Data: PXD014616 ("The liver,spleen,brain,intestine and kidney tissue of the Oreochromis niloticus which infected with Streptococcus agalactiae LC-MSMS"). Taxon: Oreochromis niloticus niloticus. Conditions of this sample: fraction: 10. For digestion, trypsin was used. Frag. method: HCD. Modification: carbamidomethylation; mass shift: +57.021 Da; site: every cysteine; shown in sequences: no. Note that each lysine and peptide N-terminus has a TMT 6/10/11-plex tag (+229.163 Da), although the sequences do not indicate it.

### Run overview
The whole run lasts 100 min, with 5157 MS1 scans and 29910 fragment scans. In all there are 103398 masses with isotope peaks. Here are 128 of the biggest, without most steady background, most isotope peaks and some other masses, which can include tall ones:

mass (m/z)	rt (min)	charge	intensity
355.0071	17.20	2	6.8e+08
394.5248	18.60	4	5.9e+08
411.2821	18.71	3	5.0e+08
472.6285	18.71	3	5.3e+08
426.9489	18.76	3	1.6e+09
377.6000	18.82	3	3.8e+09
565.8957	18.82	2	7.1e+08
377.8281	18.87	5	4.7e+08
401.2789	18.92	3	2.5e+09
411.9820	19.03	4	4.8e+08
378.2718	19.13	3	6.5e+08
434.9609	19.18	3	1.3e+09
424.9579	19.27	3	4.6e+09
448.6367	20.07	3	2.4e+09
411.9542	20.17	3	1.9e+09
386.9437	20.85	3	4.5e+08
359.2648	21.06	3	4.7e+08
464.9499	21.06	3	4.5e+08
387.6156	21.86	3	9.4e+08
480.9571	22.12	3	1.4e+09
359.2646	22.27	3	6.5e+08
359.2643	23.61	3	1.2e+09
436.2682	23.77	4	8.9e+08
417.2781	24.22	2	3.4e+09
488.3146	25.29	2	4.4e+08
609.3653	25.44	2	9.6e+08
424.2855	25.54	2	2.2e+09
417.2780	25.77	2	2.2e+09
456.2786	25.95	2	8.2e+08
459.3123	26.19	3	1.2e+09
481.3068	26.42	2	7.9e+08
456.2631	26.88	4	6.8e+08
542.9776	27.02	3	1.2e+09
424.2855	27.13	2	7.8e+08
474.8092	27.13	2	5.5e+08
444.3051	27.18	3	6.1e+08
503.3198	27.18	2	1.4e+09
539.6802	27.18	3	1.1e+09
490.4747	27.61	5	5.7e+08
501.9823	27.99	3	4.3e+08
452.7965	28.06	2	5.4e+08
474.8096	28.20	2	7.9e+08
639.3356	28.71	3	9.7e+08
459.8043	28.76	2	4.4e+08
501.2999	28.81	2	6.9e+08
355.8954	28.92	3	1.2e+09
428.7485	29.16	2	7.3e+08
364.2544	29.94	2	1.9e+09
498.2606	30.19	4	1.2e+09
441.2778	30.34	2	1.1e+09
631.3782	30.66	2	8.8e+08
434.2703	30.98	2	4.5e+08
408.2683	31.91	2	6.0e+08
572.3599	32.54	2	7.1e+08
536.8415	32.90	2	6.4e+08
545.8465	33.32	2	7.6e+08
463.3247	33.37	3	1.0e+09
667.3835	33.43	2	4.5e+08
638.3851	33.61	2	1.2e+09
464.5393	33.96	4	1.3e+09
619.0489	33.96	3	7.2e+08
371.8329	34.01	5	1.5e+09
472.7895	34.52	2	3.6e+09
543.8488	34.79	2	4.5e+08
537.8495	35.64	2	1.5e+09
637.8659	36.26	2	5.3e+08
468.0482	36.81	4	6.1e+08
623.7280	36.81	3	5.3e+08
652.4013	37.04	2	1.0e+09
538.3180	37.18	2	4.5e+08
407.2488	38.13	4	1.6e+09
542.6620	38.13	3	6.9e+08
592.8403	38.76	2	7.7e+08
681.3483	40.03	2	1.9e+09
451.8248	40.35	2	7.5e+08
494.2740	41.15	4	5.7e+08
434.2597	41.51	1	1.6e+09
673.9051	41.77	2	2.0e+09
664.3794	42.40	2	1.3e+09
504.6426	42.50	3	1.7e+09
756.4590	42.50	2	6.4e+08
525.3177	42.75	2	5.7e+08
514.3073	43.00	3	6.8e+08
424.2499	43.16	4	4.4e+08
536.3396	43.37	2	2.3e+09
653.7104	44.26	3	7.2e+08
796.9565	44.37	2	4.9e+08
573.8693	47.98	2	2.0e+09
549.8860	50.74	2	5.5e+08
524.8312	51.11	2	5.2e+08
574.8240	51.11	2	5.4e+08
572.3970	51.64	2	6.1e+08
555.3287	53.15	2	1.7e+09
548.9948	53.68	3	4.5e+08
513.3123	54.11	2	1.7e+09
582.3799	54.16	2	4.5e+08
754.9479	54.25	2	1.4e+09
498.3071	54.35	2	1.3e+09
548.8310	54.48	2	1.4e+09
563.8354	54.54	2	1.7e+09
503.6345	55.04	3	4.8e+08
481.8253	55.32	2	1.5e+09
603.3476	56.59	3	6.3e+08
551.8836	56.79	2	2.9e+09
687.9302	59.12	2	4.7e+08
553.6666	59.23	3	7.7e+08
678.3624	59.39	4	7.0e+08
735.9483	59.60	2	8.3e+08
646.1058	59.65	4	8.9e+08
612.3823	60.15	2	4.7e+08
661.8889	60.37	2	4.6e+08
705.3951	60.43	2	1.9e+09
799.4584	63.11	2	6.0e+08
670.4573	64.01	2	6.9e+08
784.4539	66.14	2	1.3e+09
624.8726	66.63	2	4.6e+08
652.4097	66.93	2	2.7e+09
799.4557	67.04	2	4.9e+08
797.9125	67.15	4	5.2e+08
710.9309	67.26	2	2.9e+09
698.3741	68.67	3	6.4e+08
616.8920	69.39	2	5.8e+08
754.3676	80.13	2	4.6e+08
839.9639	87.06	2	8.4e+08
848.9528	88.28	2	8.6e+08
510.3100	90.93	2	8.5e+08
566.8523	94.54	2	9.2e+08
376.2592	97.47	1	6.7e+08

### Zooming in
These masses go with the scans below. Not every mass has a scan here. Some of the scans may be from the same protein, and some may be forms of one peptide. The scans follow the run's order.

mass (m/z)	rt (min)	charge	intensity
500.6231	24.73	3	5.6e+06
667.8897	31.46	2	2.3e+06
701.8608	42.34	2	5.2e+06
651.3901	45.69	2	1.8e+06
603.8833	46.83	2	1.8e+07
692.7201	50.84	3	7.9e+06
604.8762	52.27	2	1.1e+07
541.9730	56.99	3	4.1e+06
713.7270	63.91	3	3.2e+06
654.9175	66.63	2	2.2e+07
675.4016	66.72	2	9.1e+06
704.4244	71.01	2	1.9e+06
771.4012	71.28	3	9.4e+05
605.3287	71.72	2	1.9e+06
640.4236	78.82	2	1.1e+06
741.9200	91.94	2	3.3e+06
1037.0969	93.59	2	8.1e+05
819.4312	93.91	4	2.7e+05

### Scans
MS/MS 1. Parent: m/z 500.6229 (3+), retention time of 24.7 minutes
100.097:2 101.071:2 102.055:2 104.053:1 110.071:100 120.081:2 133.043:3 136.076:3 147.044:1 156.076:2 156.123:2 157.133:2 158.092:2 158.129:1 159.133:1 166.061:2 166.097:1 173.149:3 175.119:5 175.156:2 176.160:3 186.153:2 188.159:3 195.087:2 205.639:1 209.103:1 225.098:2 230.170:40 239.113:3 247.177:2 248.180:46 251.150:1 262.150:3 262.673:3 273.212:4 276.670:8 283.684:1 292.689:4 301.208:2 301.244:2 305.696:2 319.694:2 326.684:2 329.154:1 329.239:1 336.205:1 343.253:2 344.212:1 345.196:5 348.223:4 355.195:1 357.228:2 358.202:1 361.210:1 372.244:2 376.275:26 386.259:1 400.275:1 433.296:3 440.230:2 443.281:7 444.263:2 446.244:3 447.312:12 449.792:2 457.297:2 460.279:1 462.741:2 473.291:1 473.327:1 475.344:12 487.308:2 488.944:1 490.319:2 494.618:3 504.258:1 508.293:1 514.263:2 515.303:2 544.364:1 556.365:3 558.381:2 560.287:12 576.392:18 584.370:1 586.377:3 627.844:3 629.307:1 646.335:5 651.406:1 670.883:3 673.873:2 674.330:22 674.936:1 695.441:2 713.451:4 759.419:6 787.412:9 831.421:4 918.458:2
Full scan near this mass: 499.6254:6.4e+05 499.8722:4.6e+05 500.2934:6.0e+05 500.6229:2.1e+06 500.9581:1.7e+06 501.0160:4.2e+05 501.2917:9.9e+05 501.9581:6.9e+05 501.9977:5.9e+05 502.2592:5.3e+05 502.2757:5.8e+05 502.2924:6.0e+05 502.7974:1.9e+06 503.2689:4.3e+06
Annotated peaks: 376.275: y1 | 475.344: y2 | 576.392: y3 | 713.451: y4 | 357.228: y4++ | 345.196: b1 | 446.244: b2 | 560.287: b3 | 674.330: b4 | 787.412: b5 | 462.741: b6++ | 558.381: y3-H2O | 695.441: y4-H2O | 348.223: y4-H2O++ | 504.258: b7-H2O++ | 646.335: a4 | 759.419: a5 | 494.618: precursor-H2O+++ | 239.113: internal HT | 251.150: internal LH | 110.071: imm H | 230.170: whole tag
Putative peptide: DTNNLHTVK (99%)
Protein: Neurexin 1b (NRXN1, A0A669C901)

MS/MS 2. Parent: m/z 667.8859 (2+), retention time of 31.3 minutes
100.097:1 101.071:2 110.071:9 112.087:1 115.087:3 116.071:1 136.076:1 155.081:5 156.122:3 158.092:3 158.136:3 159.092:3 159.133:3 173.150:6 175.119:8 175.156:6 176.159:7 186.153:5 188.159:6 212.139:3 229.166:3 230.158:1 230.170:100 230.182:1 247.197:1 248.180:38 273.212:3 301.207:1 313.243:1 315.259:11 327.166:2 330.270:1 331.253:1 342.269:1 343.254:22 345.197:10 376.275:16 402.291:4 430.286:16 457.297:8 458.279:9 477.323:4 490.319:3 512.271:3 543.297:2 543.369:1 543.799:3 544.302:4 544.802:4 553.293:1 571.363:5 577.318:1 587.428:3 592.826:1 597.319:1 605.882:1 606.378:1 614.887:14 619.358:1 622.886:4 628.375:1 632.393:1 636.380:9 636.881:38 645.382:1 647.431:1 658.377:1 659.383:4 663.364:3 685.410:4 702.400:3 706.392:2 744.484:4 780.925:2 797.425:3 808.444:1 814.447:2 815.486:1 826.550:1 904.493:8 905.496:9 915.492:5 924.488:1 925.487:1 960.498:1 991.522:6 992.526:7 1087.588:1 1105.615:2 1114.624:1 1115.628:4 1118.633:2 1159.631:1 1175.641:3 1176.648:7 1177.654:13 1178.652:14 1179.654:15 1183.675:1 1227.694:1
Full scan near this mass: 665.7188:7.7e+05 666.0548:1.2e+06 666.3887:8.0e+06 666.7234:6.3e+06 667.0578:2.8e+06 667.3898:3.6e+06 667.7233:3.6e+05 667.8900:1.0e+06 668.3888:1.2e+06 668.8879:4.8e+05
Annotated peaks: 376.275: y1 | 490.319: y2 | 619.358: y3 | 706.392: y4 | 904.493: y6 | 991.522: y7 | 343.254: b1 | 430.286: b2 | 315.259: a1 | 402.291: a2 | 230.170: whole tag | 905.496: y6 13C | 992.526: y7 13C
Putative peptide: LSPTSENK isolated at M+1 (90%)
Protein: Nuclear pore complex protein Nup93 (NUP93, A0A669D922)

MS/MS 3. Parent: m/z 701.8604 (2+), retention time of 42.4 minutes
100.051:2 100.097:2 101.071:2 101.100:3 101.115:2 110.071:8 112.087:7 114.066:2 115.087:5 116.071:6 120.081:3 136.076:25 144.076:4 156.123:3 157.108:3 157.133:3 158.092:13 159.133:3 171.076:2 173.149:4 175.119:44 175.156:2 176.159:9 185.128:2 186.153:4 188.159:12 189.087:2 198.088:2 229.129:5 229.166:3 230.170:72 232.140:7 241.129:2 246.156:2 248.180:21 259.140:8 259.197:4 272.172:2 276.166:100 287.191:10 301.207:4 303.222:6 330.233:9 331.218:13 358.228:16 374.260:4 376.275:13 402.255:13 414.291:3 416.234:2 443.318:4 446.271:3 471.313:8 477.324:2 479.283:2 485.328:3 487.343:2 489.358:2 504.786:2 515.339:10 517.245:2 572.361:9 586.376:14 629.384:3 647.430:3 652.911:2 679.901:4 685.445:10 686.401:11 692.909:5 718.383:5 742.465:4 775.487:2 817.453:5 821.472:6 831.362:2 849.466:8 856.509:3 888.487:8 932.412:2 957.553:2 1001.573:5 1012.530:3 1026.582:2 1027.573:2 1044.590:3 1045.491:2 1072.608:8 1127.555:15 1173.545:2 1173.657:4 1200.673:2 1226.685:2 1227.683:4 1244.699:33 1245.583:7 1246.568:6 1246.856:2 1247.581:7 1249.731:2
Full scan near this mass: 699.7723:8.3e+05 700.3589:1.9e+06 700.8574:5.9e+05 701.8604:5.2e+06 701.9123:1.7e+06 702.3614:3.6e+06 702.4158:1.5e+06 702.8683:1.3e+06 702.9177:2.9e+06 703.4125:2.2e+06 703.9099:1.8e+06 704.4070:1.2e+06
Annotated peaks: 175.119: y1 | 276.166: y2 | 831.362: y7 | 932.412: y8 | 1045.491: y9 | 287.191: b1 | 358.228: b2 | 471.313: b3 | 572.361: b4 | 629.384: b5 | 686.401: b6 | 849.466: b7 | 1012.530: b8 | 1127.555: b9 | 157.108: y1-H2O | 158.092: y1-NH3 | 259.140: y2-NH3 | 259.197: a1 | 330.233: a2 | 443.318: a3 | 821.472: a7 | 112.087: imm R-NH3 | 136.076: imm Y | 230.170: whole tag
Putative peptide: GALTGGYYDTR (99%)
Protein: Structural maintenance of chromosomes protein (SMC3, A0A669ERU6)

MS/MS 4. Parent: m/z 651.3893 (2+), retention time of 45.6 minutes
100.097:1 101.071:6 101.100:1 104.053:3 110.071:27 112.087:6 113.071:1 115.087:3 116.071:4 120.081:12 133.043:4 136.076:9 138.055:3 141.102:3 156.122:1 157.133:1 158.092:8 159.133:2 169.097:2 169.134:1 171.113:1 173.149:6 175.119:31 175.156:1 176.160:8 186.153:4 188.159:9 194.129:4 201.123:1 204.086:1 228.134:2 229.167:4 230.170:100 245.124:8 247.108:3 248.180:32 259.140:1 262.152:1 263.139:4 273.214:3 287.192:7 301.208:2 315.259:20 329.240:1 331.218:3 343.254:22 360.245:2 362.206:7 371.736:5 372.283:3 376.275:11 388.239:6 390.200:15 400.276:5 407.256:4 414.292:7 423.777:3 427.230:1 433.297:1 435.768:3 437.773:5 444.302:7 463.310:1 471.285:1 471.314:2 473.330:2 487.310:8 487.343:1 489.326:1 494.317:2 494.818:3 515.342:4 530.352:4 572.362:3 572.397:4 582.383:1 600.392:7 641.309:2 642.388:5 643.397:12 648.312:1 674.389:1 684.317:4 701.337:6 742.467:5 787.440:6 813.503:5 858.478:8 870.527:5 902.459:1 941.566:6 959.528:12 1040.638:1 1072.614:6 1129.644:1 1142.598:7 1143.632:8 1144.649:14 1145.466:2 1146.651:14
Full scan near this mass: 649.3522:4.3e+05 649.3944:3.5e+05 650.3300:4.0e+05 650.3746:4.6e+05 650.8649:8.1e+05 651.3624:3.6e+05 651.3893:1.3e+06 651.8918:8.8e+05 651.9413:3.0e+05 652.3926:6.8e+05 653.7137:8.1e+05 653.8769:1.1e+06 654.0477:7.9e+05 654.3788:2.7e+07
Annotated peaks: 175.119: y1 | 262.152: y2 | 787.440: y9 | 858.478: y10 | 959.528: y11 | 343.254: b1 | 444.302: b2 | 515.342: b3 | 572.362: b4 | 643.397: b5 | 742.467: b6 | 813.503: b7 | 870.527: b8 | 941.566: b9 | 1040.638: b10 | 158.092: y1-NH3 | 245.124: y2-NH3 | 315.259: a1 | 487.343: a3 | 642.388: precursor-H2O++ | 228.134: internal GAV | 112.087: imm R-NH3 | 230.170: whole tag
Putative peptide: LTAGAVAGAVSR (99%)
Protein: Solute carrier family 25 member 24 (LOC100703492, A0A669CYK3)

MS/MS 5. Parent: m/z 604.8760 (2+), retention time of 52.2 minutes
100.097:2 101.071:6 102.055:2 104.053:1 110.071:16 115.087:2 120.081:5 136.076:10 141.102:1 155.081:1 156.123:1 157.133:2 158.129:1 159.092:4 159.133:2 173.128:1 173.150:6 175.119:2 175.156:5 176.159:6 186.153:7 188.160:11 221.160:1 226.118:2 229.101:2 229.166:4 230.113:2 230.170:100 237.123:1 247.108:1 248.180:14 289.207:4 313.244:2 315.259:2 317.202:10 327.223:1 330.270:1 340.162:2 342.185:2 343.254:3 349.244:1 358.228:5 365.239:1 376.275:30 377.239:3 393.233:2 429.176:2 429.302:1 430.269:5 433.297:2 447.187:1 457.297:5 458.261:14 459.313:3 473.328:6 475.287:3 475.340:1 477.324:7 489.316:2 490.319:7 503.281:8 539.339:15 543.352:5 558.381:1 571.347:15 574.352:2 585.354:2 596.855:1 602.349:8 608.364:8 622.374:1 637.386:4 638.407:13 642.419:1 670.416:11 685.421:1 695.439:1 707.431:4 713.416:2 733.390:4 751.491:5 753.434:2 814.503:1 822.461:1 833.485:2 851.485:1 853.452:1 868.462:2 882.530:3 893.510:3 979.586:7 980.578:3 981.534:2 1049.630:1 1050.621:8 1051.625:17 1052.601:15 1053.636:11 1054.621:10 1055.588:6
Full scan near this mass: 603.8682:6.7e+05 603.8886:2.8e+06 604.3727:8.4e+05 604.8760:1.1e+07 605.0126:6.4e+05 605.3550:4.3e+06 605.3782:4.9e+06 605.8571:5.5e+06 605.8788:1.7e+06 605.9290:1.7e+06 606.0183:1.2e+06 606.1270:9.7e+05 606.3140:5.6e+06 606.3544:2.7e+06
Annotated peaks: 376.275: y1 | 539.339: y2 | 638.407: y3 | 343.254: b1 | 457.297: b3 | 315.259: a1 | 429.302: a3 | 136.076: imm Y | 230.170: whole tag
Putative peptide: LGGNVYK (70%); alternatively other (30%)
Protein: PAR14-like first RRM domain-containing protein (A0A669E3J0), if the peptide is right

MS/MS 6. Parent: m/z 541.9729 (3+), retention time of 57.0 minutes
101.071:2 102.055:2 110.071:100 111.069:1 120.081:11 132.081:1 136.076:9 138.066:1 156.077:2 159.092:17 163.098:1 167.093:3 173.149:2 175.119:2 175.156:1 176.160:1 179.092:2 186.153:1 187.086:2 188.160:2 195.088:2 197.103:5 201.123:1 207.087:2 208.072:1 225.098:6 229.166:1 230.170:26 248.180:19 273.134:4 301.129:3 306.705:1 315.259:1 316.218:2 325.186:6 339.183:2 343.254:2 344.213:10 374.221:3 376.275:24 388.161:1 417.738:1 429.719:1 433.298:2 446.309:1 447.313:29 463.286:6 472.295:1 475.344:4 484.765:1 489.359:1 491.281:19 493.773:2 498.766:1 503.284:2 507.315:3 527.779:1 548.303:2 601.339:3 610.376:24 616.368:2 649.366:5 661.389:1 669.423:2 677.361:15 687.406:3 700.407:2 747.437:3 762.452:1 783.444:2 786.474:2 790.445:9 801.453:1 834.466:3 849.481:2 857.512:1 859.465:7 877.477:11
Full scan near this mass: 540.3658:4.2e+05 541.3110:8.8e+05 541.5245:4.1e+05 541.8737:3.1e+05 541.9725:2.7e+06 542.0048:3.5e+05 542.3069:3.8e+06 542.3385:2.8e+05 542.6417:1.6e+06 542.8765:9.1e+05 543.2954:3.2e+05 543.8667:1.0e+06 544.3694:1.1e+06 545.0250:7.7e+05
Annotated peaks: 376.275: y1 | 447.313: y2 | 610.376: y3 | 747.437: y4 | 374.221: y4++ | 834.466: y5 | 417.738: y5++ | 344.213: b1 | 491.281: b2 | 677.361: b3 | 790.445: b4 | 877.477: b5 | 859.465: b5-H2O | 498.766: b6-H2O++ | 316.218: a1 | 463.286: a2 | 649.366: a3 | 762.452: a4 | 849.481: a5 | 197.103: internal SH-CO | 201.123: internal LS | 207.087: internal SH-H2O | 225.098: internal SH | 273.134: internal HY-CO | 301.129: internal HY | 388.161: internal SHY | 110.071: imm H | 120.081: imm F | 136.076: imm Y | 159.092: imm W | 230.170: whole tag
Putative peptide: NFWLSHYAK (99%)
Protein: Solute carrier family 25 member 24 (LOC100703492, A0A669CYK3)

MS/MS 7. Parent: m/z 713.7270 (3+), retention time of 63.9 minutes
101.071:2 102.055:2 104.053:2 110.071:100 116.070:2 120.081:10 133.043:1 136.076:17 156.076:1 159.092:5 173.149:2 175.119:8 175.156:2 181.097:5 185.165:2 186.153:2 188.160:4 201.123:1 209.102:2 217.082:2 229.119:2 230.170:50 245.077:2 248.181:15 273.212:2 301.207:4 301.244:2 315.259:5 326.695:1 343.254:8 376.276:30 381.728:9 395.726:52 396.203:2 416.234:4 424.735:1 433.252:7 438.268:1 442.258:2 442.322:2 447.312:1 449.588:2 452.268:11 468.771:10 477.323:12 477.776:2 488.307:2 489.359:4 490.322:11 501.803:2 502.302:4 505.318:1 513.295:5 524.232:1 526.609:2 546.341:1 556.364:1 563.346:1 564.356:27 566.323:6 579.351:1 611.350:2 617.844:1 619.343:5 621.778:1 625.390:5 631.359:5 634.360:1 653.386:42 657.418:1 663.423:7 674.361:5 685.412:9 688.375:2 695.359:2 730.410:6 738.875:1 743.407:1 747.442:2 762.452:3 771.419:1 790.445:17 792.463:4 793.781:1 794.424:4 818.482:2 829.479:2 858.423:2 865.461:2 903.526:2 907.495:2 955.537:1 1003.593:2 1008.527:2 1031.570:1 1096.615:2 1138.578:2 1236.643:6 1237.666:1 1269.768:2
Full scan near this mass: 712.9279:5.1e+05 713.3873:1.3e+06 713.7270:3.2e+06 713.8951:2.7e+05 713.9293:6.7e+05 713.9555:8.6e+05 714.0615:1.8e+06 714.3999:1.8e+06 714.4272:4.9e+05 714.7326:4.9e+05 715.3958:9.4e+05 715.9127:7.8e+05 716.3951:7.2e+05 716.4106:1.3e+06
Annotated peaks: 376.276: y1 | 477.323: y2 | 564.356: y3 | 663.423: y4 | 792.463: y5 | 907.495: y6 | 1236.643: y9 | 343.254: b1 | 490.322: b2 | 653.386: b3 | 790.445: b4 | 395.726: b4++ | 903.526: b5 | 452.268: b5++ | 501.803: b6++ | 566.323: b7++ | 674.361: b9++ | 738.875: b10++ | 546.341: y3-H2O | 315.259: a1 | 625.390: a3 | 762.452: a4 | 201.123: internal VE-CO | 217.082: internal TD | 229.119: internal VE | 245.077: internal DE | 102.055: imm E | 110.071: imm H | 120.081: imm F | 136.076: imm Y | 230.170: whole tag
Putative peptide: LFYHIVETDEVSTK (99%)
Protein: Structural maintenance of chromosomes protein (SMC3, A0A669ERU6)
Probably co-isolated: QQMIVDQIHAIEEK, charge 3, m/z 714.06; its peaks: 505.318: y2 | 634.360: y3 | 730.410: b4 | 747.442: y4 | 818.482: y5 | 829.479: b5 | 955.537: y6

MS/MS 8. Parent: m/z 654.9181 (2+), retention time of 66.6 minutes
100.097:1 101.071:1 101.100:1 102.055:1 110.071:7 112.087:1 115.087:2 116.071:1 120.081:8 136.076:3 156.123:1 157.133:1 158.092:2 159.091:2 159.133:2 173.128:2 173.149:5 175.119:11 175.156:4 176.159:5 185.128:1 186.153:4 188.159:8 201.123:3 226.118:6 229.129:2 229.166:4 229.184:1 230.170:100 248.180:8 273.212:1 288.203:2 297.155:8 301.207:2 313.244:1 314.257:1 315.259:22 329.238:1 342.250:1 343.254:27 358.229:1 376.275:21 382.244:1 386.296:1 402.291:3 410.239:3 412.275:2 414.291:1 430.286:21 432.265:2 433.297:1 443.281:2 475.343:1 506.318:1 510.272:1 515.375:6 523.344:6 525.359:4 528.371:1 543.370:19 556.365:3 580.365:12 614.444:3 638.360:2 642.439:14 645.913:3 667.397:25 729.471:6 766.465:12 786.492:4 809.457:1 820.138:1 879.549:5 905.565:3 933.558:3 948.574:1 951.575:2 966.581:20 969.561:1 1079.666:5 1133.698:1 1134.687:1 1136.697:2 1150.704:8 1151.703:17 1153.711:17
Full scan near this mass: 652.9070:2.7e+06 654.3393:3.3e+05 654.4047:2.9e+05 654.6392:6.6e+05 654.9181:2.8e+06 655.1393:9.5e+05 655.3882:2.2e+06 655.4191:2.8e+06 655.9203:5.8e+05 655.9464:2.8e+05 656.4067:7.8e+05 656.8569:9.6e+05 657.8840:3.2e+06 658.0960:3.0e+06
Annotated peaks: 376.275: y1 | 523.344: y2 | 580.365: y3 | 667.397: y4 | 766.465: y5 | 879.549: y6 | 966.581: y7 | 343.254: b1 | 430.286: b2 | 543.370: b3 | 642.439: b4 | 729.471: b5 | 786.492: b6 | 933.558: b7 | 506.318: y2-NH3 | 948.574: y7-H2O | 412.275: b2-H2O | 525.359: b3-H2O | 315.259: a1 | 402.291: a2 | 515.375: a3 | 614.444: a4 | 905.565: a7 | 645.913: precursor-H2O++ | 173.128: internal SL-CO | 201.123: internal SL | 120.081: imm F | 230.170: whole tag
Putative peptide: ISLVSGFK (99%)
Protein: Solute carrier family 25 member 24 (LOC100703492, A0A669CYK3)

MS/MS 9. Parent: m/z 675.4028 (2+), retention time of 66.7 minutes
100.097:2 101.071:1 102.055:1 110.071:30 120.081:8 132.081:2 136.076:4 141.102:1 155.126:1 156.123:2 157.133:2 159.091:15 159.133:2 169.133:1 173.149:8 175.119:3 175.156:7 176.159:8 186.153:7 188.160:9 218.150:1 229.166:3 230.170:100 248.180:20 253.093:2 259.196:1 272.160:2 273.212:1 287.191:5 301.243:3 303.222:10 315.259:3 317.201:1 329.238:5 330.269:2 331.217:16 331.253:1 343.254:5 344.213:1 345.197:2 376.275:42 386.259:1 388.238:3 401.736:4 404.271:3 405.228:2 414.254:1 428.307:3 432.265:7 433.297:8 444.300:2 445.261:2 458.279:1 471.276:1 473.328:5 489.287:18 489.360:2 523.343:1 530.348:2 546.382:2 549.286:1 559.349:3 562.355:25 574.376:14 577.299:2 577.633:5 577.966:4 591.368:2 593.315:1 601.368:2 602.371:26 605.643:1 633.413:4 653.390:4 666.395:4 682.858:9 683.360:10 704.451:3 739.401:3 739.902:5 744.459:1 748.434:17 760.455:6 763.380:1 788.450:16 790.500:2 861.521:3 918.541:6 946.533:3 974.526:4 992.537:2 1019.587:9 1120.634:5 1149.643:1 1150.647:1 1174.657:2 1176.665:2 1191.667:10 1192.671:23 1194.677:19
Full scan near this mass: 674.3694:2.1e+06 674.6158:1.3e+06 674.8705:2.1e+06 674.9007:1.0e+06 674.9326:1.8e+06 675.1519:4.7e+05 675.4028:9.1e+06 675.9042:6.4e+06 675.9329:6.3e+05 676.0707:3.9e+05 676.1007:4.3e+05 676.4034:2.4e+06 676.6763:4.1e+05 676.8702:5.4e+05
Annotated peaks: 376.275: y1 | 562.355: y2 | 748.434: y3 | 861.521: y4 | 918.541: y5 | 1019.587: y6 | 331.217: b1 | 432.265: b2 | 489.287: b3 | 602.371: b4 | 788.450: b5 | 974.526: b6 | 414.254: b2-H2O | 471.276: b3-H2O | 303.222: a1 | 404.271: a2 | 574.376: a4 | 760.455: a5 | 946.533: a6 | 666.395: precursor-H2O++ | 272.160: internal TGL | 159.091: imm W | 230.170: whole tag
Putative peptide: TTGLWWK (99%)
Protein: Solute carrier family 25 member 24 (LOC100703492, A0A669CYK3)

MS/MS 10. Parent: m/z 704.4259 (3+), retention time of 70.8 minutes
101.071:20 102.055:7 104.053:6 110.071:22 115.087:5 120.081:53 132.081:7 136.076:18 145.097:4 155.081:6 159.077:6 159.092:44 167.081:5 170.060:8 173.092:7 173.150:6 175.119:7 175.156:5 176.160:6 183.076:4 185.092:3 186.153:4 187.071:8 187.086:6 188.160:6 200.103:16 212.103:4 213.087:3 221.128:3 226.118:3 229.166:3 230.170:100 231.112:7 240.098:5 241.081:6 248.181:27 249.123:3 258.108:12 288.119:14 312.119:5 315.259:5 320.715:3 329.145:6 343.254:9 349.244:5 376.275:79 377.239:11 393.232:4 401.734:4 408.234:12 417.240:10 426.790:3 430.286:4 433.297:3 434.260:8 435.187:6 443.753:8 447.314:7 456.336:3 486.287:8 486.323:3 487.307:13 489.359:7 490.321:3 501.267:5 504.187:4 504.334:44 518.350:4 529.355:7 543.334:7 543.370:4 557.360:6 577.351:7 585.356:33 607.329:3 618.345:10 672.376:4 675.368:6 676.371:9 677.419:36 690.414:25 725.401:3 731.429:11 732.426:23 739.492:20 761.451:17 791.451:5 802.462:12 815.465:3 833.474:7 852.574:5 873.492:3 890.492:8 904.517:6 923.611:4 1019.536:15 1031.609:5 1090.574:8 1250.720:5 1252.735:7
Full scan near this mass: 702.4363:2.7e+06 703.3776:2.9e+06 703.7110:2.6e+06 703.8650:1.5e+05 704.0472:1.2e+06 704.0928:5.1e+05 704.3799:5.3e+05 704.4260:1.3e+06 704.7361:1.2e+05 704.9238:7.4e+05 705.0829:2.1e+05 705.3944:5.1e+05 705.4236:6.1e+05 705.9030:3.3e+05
Annotated peaks: 376.275: y1 | 490.321: y2 | 577.351: y3 | 802.462: y5 | 401.734: y5++ | 873.492: y6 | 343.254: b1 | 456.336: b2 | 543.370: b3 | 739.492: b5 | 852.574: b6 | 923.611: b7 | 315.259: a1 | 101.071: imm Q | 230.170: whole tag
Putative peptide: LLSPVIAQVSAPQSNK isolated at M+1 (90%)
Protein: Nuclear pore complex protein Nup93 (NUP93, A0A669D922)

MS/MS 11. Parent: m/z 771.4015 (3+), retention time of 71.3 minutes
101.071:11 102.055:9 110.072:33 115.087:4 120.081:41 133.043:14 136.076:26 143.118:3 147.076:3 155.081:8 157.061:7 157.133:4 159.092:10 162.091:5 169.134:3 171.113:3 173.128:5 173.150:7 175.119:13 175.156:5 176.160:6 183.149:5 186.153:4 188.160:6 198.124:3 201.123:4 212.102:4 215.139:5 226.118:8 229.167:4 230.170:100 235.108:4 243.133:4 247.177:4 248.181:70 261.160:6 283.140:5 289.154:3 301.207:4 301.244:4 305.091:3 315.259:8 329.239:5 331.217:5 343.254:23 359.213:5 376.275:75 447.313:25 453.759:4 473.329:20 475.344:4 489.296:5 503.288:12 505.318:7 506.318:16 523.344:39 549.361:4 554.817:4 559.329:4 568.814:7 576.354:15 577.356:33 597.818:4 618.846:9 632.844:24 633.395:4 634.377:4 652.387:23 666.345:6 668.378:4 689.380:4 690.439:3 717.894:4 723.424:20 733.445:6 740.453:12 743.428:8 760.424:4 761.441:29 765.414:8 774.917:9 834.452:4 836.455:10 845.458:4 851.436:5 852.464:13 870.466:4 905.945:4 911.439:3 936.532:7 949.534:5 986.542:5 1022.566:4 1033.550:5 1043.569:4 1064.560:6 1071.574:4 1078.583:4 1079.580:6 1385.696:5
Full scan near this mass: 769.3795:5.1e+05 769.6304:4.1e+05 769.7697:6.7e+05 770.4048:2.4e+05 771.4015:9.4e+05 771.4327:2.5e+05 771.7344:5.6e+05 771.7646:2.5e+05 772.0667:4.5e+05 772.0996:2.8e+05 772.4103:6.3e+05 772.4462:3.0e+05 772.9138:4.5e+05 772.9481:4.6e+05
Annotated peaks: 376.275: y1 | 523.344: y2 | 652.387: y3 | 723.424: y4 | 852.464: y5 | 1022.566: y7 | 343.254: b1 | 506.318: b2 | 577.356: b3 | 761.441: b5 | 986.542: b8 | 1043.569: b9 | 634.377: y3-H2O | 834.452: y5-H2O | 743.428: b5-H2O | 315.259: a1 | 549.361: a3 | 733.445: a5 | 226.118: internal PGA | 283.140: internal PGAG | 305.091: internal GCS | 102.055: imm E | 120.081: imm F | 133.043: imm C(cam) | 136.076: imm Y | 230.170: whole tag
Putative peptide: LYAPSPGAGCSGLEAEFK (99%)
Protein: Receptor-type tyrosine-protein phosphatase alpha (PTPRA, I3KX25)

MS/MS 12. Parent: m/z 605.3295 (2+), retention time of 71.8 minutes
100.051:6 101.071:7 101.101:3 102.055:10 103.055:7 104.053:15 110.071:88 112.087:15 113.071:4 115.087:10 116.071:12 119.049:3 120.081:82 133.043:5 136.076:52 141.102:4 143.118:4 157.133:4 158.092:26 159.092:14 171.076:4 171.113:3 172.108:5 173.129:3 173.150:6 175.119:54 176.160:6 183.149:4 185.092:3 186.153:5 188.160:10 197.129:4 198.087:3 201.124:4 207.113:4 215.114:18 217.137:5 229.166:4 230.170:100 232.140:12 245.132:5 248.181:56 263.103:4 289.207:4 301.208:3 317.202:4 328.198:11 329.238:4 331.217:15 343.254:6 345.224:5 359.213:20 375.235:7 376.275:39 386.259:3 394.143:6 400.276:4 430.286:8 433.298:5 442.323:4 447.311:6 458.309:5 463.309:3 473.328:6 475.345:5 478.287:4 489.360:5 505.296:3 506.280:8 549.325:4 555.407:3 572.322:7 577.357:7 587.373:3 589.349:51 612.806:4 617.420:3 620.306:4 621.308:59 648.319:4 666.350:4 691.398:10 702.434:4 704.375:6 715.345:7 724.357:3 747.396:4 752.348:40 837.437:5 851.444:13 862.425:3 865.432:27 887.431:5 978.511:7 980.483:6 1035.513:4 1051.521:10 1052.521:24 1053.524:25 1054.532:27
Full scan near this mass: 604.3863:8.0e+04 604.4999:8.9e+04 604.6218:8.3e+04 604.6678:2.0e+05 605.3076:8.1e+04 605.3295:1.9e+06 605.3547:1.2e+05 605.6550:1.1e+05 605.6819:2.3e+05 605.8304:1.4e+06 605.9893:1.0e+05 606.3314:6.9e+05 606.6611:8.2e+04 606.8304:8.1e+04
Annotated peaks: 175.119: y1 | 232.140: y2 | 345.224: y3 | 458.309: y4 | 589.349: y5 | 704.375: y6 | 851.444: y7 | 359.213: b1 | 506.280: b2 | 621.308: b3 | 752.348: b4 | 865.432: b5 | 978.511: b6 | 158.092: y1-NH3 | 215.114: y2-NH3 | 328.198: y3-NH3 | 572.322: y5-NH3 | 331.217: a1 | 478.287: a2 | 724.357: a4 | 837.437: a5 | 394.143: internal FDM | 102.055: imm E | 104.053: imm M | 112.087: imm R-NH3 | 120.081: imm F | 230.170: whole tag
Putative peptide: EFDMLLGR (99%)
Protein: Nuclear pore complex protein Nup93 (NUP93, A0A669D922)

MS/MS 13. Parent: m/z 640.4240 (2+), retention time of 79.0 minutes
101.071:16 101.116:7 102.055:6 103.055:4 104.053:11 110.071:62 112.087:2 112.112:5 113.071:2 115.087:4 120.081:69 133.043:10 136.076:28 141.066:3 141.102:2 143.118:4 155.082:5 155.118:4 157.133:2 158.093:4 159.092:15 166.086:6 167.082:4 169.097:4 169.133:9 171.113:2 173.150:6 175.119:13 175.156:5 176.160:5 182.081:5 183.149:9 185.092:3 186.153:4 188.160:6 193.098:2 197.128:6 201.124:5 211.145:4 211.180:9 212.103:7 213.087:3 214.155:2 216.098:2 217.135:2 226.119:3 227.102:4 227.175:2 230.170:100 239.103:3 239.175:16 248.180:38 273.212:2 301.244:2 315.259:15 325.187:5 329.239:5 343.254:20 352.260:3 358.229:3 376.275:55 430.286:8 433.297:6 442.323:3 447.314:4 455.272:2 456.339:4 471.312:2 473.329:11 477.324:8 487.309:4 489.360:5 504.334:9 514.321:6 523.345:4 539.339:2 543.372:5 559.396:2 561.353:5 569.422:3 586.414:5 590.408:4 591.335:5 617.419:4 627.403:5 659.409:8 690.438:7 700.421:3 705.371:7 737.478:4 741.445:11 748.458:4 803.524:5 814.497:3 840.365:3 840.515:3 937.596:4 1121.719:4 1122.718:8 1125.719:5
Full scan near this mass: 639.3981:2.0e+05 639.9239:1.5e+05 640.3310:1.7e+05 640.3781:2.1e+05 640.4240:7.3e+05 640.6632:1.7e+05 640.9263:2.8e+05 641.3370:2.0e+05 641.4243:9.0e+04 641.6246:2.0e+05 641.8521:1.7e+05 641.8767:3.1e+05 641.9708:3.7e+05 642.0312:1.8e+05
Annotated peaks: 376.275: y1 | 477.324: y2 | 590.408: y3 | 737.478: y4 | 937.596: y6 | 343.254: b1 | 430.286: b2 | 543.372: b3 | 690.438: b4 | 803.524: b5 | 315.259: a1 | 120.081: imm F | 230.170: whole tag
Putative peptide: LSLFLTK (75%); alternatively other (25%)
Protein: Regulator of G protein signaling 18 (rgs18, A0A669B8N0), if the peptide is right

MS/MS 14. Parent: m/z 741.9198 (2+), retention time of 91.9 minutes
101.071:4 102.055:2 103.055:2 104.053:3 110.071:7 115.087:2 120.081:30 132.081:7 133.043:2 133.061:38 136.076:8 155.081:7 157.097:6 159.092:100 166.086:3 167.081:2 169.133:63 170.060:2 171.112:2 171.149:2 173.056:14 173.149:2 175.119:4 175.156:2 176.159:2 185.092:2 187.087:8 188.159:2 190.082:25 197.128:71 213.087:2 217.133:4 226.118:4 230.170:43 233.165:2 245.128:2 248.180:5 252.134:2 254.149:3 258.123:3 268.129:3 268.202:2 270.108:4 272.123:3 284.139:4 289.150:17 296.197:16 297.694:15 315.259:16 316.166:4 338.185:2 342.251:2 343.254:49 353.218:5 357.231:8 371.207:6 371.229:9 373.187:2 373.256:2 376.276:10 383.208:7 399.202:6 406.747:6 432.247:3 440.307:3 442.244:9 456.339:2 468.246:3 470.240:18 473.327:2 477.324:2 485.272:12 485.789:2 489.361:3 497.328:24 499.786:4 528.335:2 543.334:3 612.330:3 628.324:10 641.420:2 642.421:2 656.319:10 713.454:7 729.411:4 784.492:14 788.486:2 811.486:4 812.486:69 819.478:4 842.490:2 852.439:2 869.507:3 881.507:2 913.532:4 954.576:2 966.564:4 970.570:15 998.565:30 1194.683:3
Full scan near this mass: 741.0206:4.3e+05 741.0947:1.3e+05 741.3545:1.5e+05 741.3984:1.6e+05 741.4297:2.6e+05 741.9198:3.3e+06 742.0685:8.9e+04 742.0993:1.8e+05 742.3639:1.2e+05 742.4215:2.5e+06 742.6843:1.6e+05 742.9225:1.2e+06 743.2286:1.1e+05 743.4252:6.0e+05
Annotated peaks: 133.061: y1 | 190.082: y2 | 289.150: y3 | 485.272: y5 | 343.254: b1 | 440.307: b2 | 497.328: b3 | 812.486: b6 | 998.565: b7 | 1194.683: b9 | 173.056: y2-NH3 | 272.123: y3-NH3 | 468.246: y5-NH3 | 315.259: a1 | 784.492: a6 | 970.570: a7 | 155.081: internal PG | 157.097: internal VG | 169.133: internal PV-CO | 197.128: internal PV | 217.133: internal PF-CO | 245.128: internal PF | 252.134: internal PGP | 258.123: internal AW | 284.139: internal WP | 296.197: internal PVV | 316.166: internal PFA | 353.218: internal PVVG | 373.187: internal GPFA | 383.208: internal WPV | 399.202: internal PGPF | 470.240: internal PGPFA | 656.319: internal PGPFAW | 120.081: imm F | 159.092: imm W | 230.170: whole tag
Putative peptide: LPGPFAWPVVGN (99%)
Protein: Cytochrome P450, family 1, subfamily C, polypeptide 2 (I3KYY8)

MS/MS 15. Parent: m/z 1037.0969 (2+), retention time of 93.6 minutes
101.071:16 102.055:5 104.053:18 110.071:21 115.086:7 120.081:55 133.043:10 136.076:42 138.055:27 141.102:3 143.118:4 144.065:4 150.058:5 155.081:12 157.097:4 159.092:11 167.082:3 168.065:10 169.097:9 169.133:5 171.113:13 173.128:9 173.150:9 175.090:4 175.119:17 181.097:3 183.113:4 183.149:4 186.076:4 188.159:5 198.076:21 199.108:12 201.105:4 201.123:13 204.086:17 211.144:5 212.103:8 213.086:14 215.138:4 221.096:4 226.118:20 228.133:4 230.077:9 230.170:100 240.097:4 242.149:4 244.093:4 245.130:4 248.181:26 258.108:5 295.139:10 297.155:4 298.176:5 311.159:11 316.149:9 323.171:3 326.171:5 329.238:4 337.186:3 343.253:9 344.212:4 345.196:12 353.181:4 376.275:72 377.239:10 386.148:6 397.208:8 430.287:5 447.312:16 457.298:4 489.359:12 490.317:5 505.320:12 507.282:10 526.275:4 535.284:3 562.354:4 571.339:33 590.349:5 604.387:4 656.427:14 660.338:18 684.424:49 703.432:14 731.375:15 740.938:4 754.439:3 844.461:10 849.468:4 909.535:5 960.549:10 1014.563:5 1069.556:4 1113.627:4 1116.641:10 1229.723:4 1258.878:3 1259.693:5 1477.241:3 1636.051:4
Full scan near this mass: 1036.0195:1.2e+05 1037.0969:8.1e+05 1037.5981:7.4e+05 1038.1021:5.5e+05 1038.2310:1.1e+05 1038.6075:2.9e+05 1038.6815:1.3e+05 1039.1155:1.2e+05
Annotated peaks: 376.275: y1 | 505.320: y2 | 604.387: y3 | 960.549: y6 | 1116.641: y8 | 1229.723: y9 | 345.196: b1 | 660.338: b4 | 731.375: b5 | 844.461: b6 | 1014.563: b8 | 1113.627: b9 | 430.287: a2 | 102.055: imm E | 230.170: whole tag
Putative peptide: DISDAIIGVLNEVEK (95%)
Protein: Cytochrome P450, family 1, subfamily C, polypeptide 2 (I3KYY8)

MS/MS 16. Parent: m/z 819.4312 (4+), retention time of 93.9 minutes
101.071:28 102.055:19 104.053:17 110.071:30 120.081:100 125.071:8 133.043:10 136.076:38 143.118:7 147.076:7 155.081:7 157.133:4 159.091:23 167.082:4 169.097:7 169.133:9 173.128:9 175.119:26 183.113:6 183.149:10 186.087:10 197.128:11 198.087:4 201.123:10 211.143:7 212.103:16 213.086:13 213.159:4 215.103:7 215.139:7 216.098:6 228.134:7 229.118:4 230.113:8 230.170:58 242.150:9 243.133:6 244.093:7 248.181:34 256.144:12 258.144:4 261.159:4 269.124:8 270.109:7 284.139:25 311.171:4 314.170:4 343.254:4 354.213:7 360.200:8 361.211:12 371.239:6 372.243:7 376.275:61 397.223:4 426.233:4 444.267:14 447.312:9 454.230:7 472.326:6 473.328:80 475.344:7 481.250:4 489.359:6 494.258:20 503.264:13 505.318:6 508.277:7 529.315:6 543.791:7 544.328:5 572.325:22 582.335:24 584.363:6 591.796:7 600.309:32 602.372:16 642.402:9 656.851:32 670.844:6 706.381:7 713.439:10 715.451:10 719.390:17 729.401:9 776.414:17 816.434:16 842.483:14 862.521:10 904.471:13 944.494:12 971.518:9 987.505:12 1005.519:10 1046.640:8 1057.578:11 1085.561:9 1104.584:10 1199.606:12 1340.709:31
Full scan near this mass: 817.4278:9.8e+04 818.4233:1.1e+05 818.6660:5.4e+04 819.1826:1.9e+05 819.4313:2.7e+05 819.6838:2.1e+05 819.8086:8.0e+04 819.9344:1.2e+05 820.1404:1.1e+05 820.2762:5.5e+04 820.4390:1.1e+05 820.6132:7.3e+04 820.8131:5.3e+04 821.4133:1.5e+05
Annotated peaks: 175.119: y1 | 371.239: y3 | 582.335: y5 | 729.401: y6 | 816.434: y7 | 944.494: y8 | 1057.578: y9 | 1340.709: y11 | 1085.561: y20++ | 444.267: b2 | 572.325: b3 | 719.390: b4 | 776.414: b5 | 904.471: b6 | 1005.519: b7 | 1104.584: b8 | 354.213: y3-NH3 | 987.505: b7-H2O | 544.328: a3 | 186.087: internal GAG | 198.087: internal AGS-H2O | 216.098: internal AGS | 228.134: internal VGA | 258.144: internal TVG | 311.171: internal NPV | 314.170: internal VDV | 397.223: internal PWL | 101.071: imm Q | 104.053: imm M | 120.081: imm F | 159.091: imm W | 230.170: whole tag
Putative peptide: VDQFGQTVGAGSLVDVMPWLQSFPNPVR isolated at M+1 (99%)
Protein: Cytochrome P450, family 1, subfamily C, polypeptide 2 (I3KYY8)

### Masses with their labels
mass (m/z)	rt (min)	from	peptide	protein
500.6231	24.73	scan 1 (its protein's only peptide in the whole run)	DTNNLHTVK	NRXN1 (rests on one peptide)
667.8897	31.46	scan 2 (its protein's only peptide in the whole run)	LSPTSENK isolated at M+1	NUP93 (rests on one peptide)
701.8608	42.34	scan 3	GALTGGYYDTR	SMC3
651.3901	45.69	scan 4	LTAGAVAGAVSR	Solute carrier family 25 member 24 (A0A669CYK3)
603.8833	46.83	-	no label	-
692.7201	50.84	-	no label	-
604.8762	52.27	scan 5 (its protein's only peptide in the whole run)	LGGNVYK (uncertain)	PAR14-like first RRM domain-containing protein (A0A669E3J0), if the peptide is right (rests on one peptide)
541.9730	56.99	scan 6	NFWLSHYAK	Solute carrier family 25 member 24 (A0A669CYK3)
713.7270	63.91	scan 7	LFYHIVETDEVSTK	SMC3
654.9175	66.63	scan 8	ISLVSGFK	Solute carrier family 25 member 24 (A0A669CYK3)
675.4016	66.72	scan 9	TTGLWWK	Solute carrier family 25 member 24 (A0A669CYK3)
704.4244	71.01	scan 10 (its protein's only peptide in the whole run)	LLSPVIAQVSAPQSNK isolated at M+1	NUP93 (rests on one peptide)
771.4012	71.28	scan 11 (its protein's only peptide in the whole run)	LYAPSPGAGCSGLEAEFK	PTPRA (rests on one peptide)
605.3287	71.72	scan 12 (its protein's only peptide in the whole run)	EFDMLLGR	NUP93 (rests on one peptide)
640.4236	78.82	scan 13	LSLFLTK (uncertain)	rgs18, if the peptide is right
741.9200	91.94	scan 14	LPGPFAWPVVGN	Cytochrome P450, family 1, subfamily C, polypeptide 2 (I3KYY8)
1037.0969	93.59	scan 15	DISDAIIGVLNEVEK	Cytochrome P450, family 1, subfamily C, polypeptide 2 (I3KYY8)
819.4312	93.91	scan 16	VDQFGQTVGAGSLVDVMPWLQSFPNPVR isolated at M+1	Cytochrome P450, family 1, subfamily C, polypeptide 2 (I3KYY8)

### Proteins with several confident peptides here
- Scans 2, 10 and 12: 3 peptides of Nuclear pore complex protein Nup93 (NUP93, A0A669D922). These scans cover residues 364-371, 580-587 and 646-661 of its 820 residues.
- Scans 3 and 7: 2 peptides of Structural maintenance of chromosomes protein (SMC3, A0A669ERU6). These scans cover residues 558-571 and 662-672 of its 1223 residues.
- Scans 4, 6, 8 and 9: 4 peptides of Solute carrier family 25 member 24 (LOC100703492, A0A669CYK3). These scans cover residues 149-155, 157-168, 191-198 and 329-337 of its 446 residues.
- Scans 14, 15 and 16: 3 peptides of Cytochrome P450, family 1, subfamily C, polypeptide 2 (I3KYY8). These scans cover residues 53-64, 230-257 and 292-306 of its 525 residues.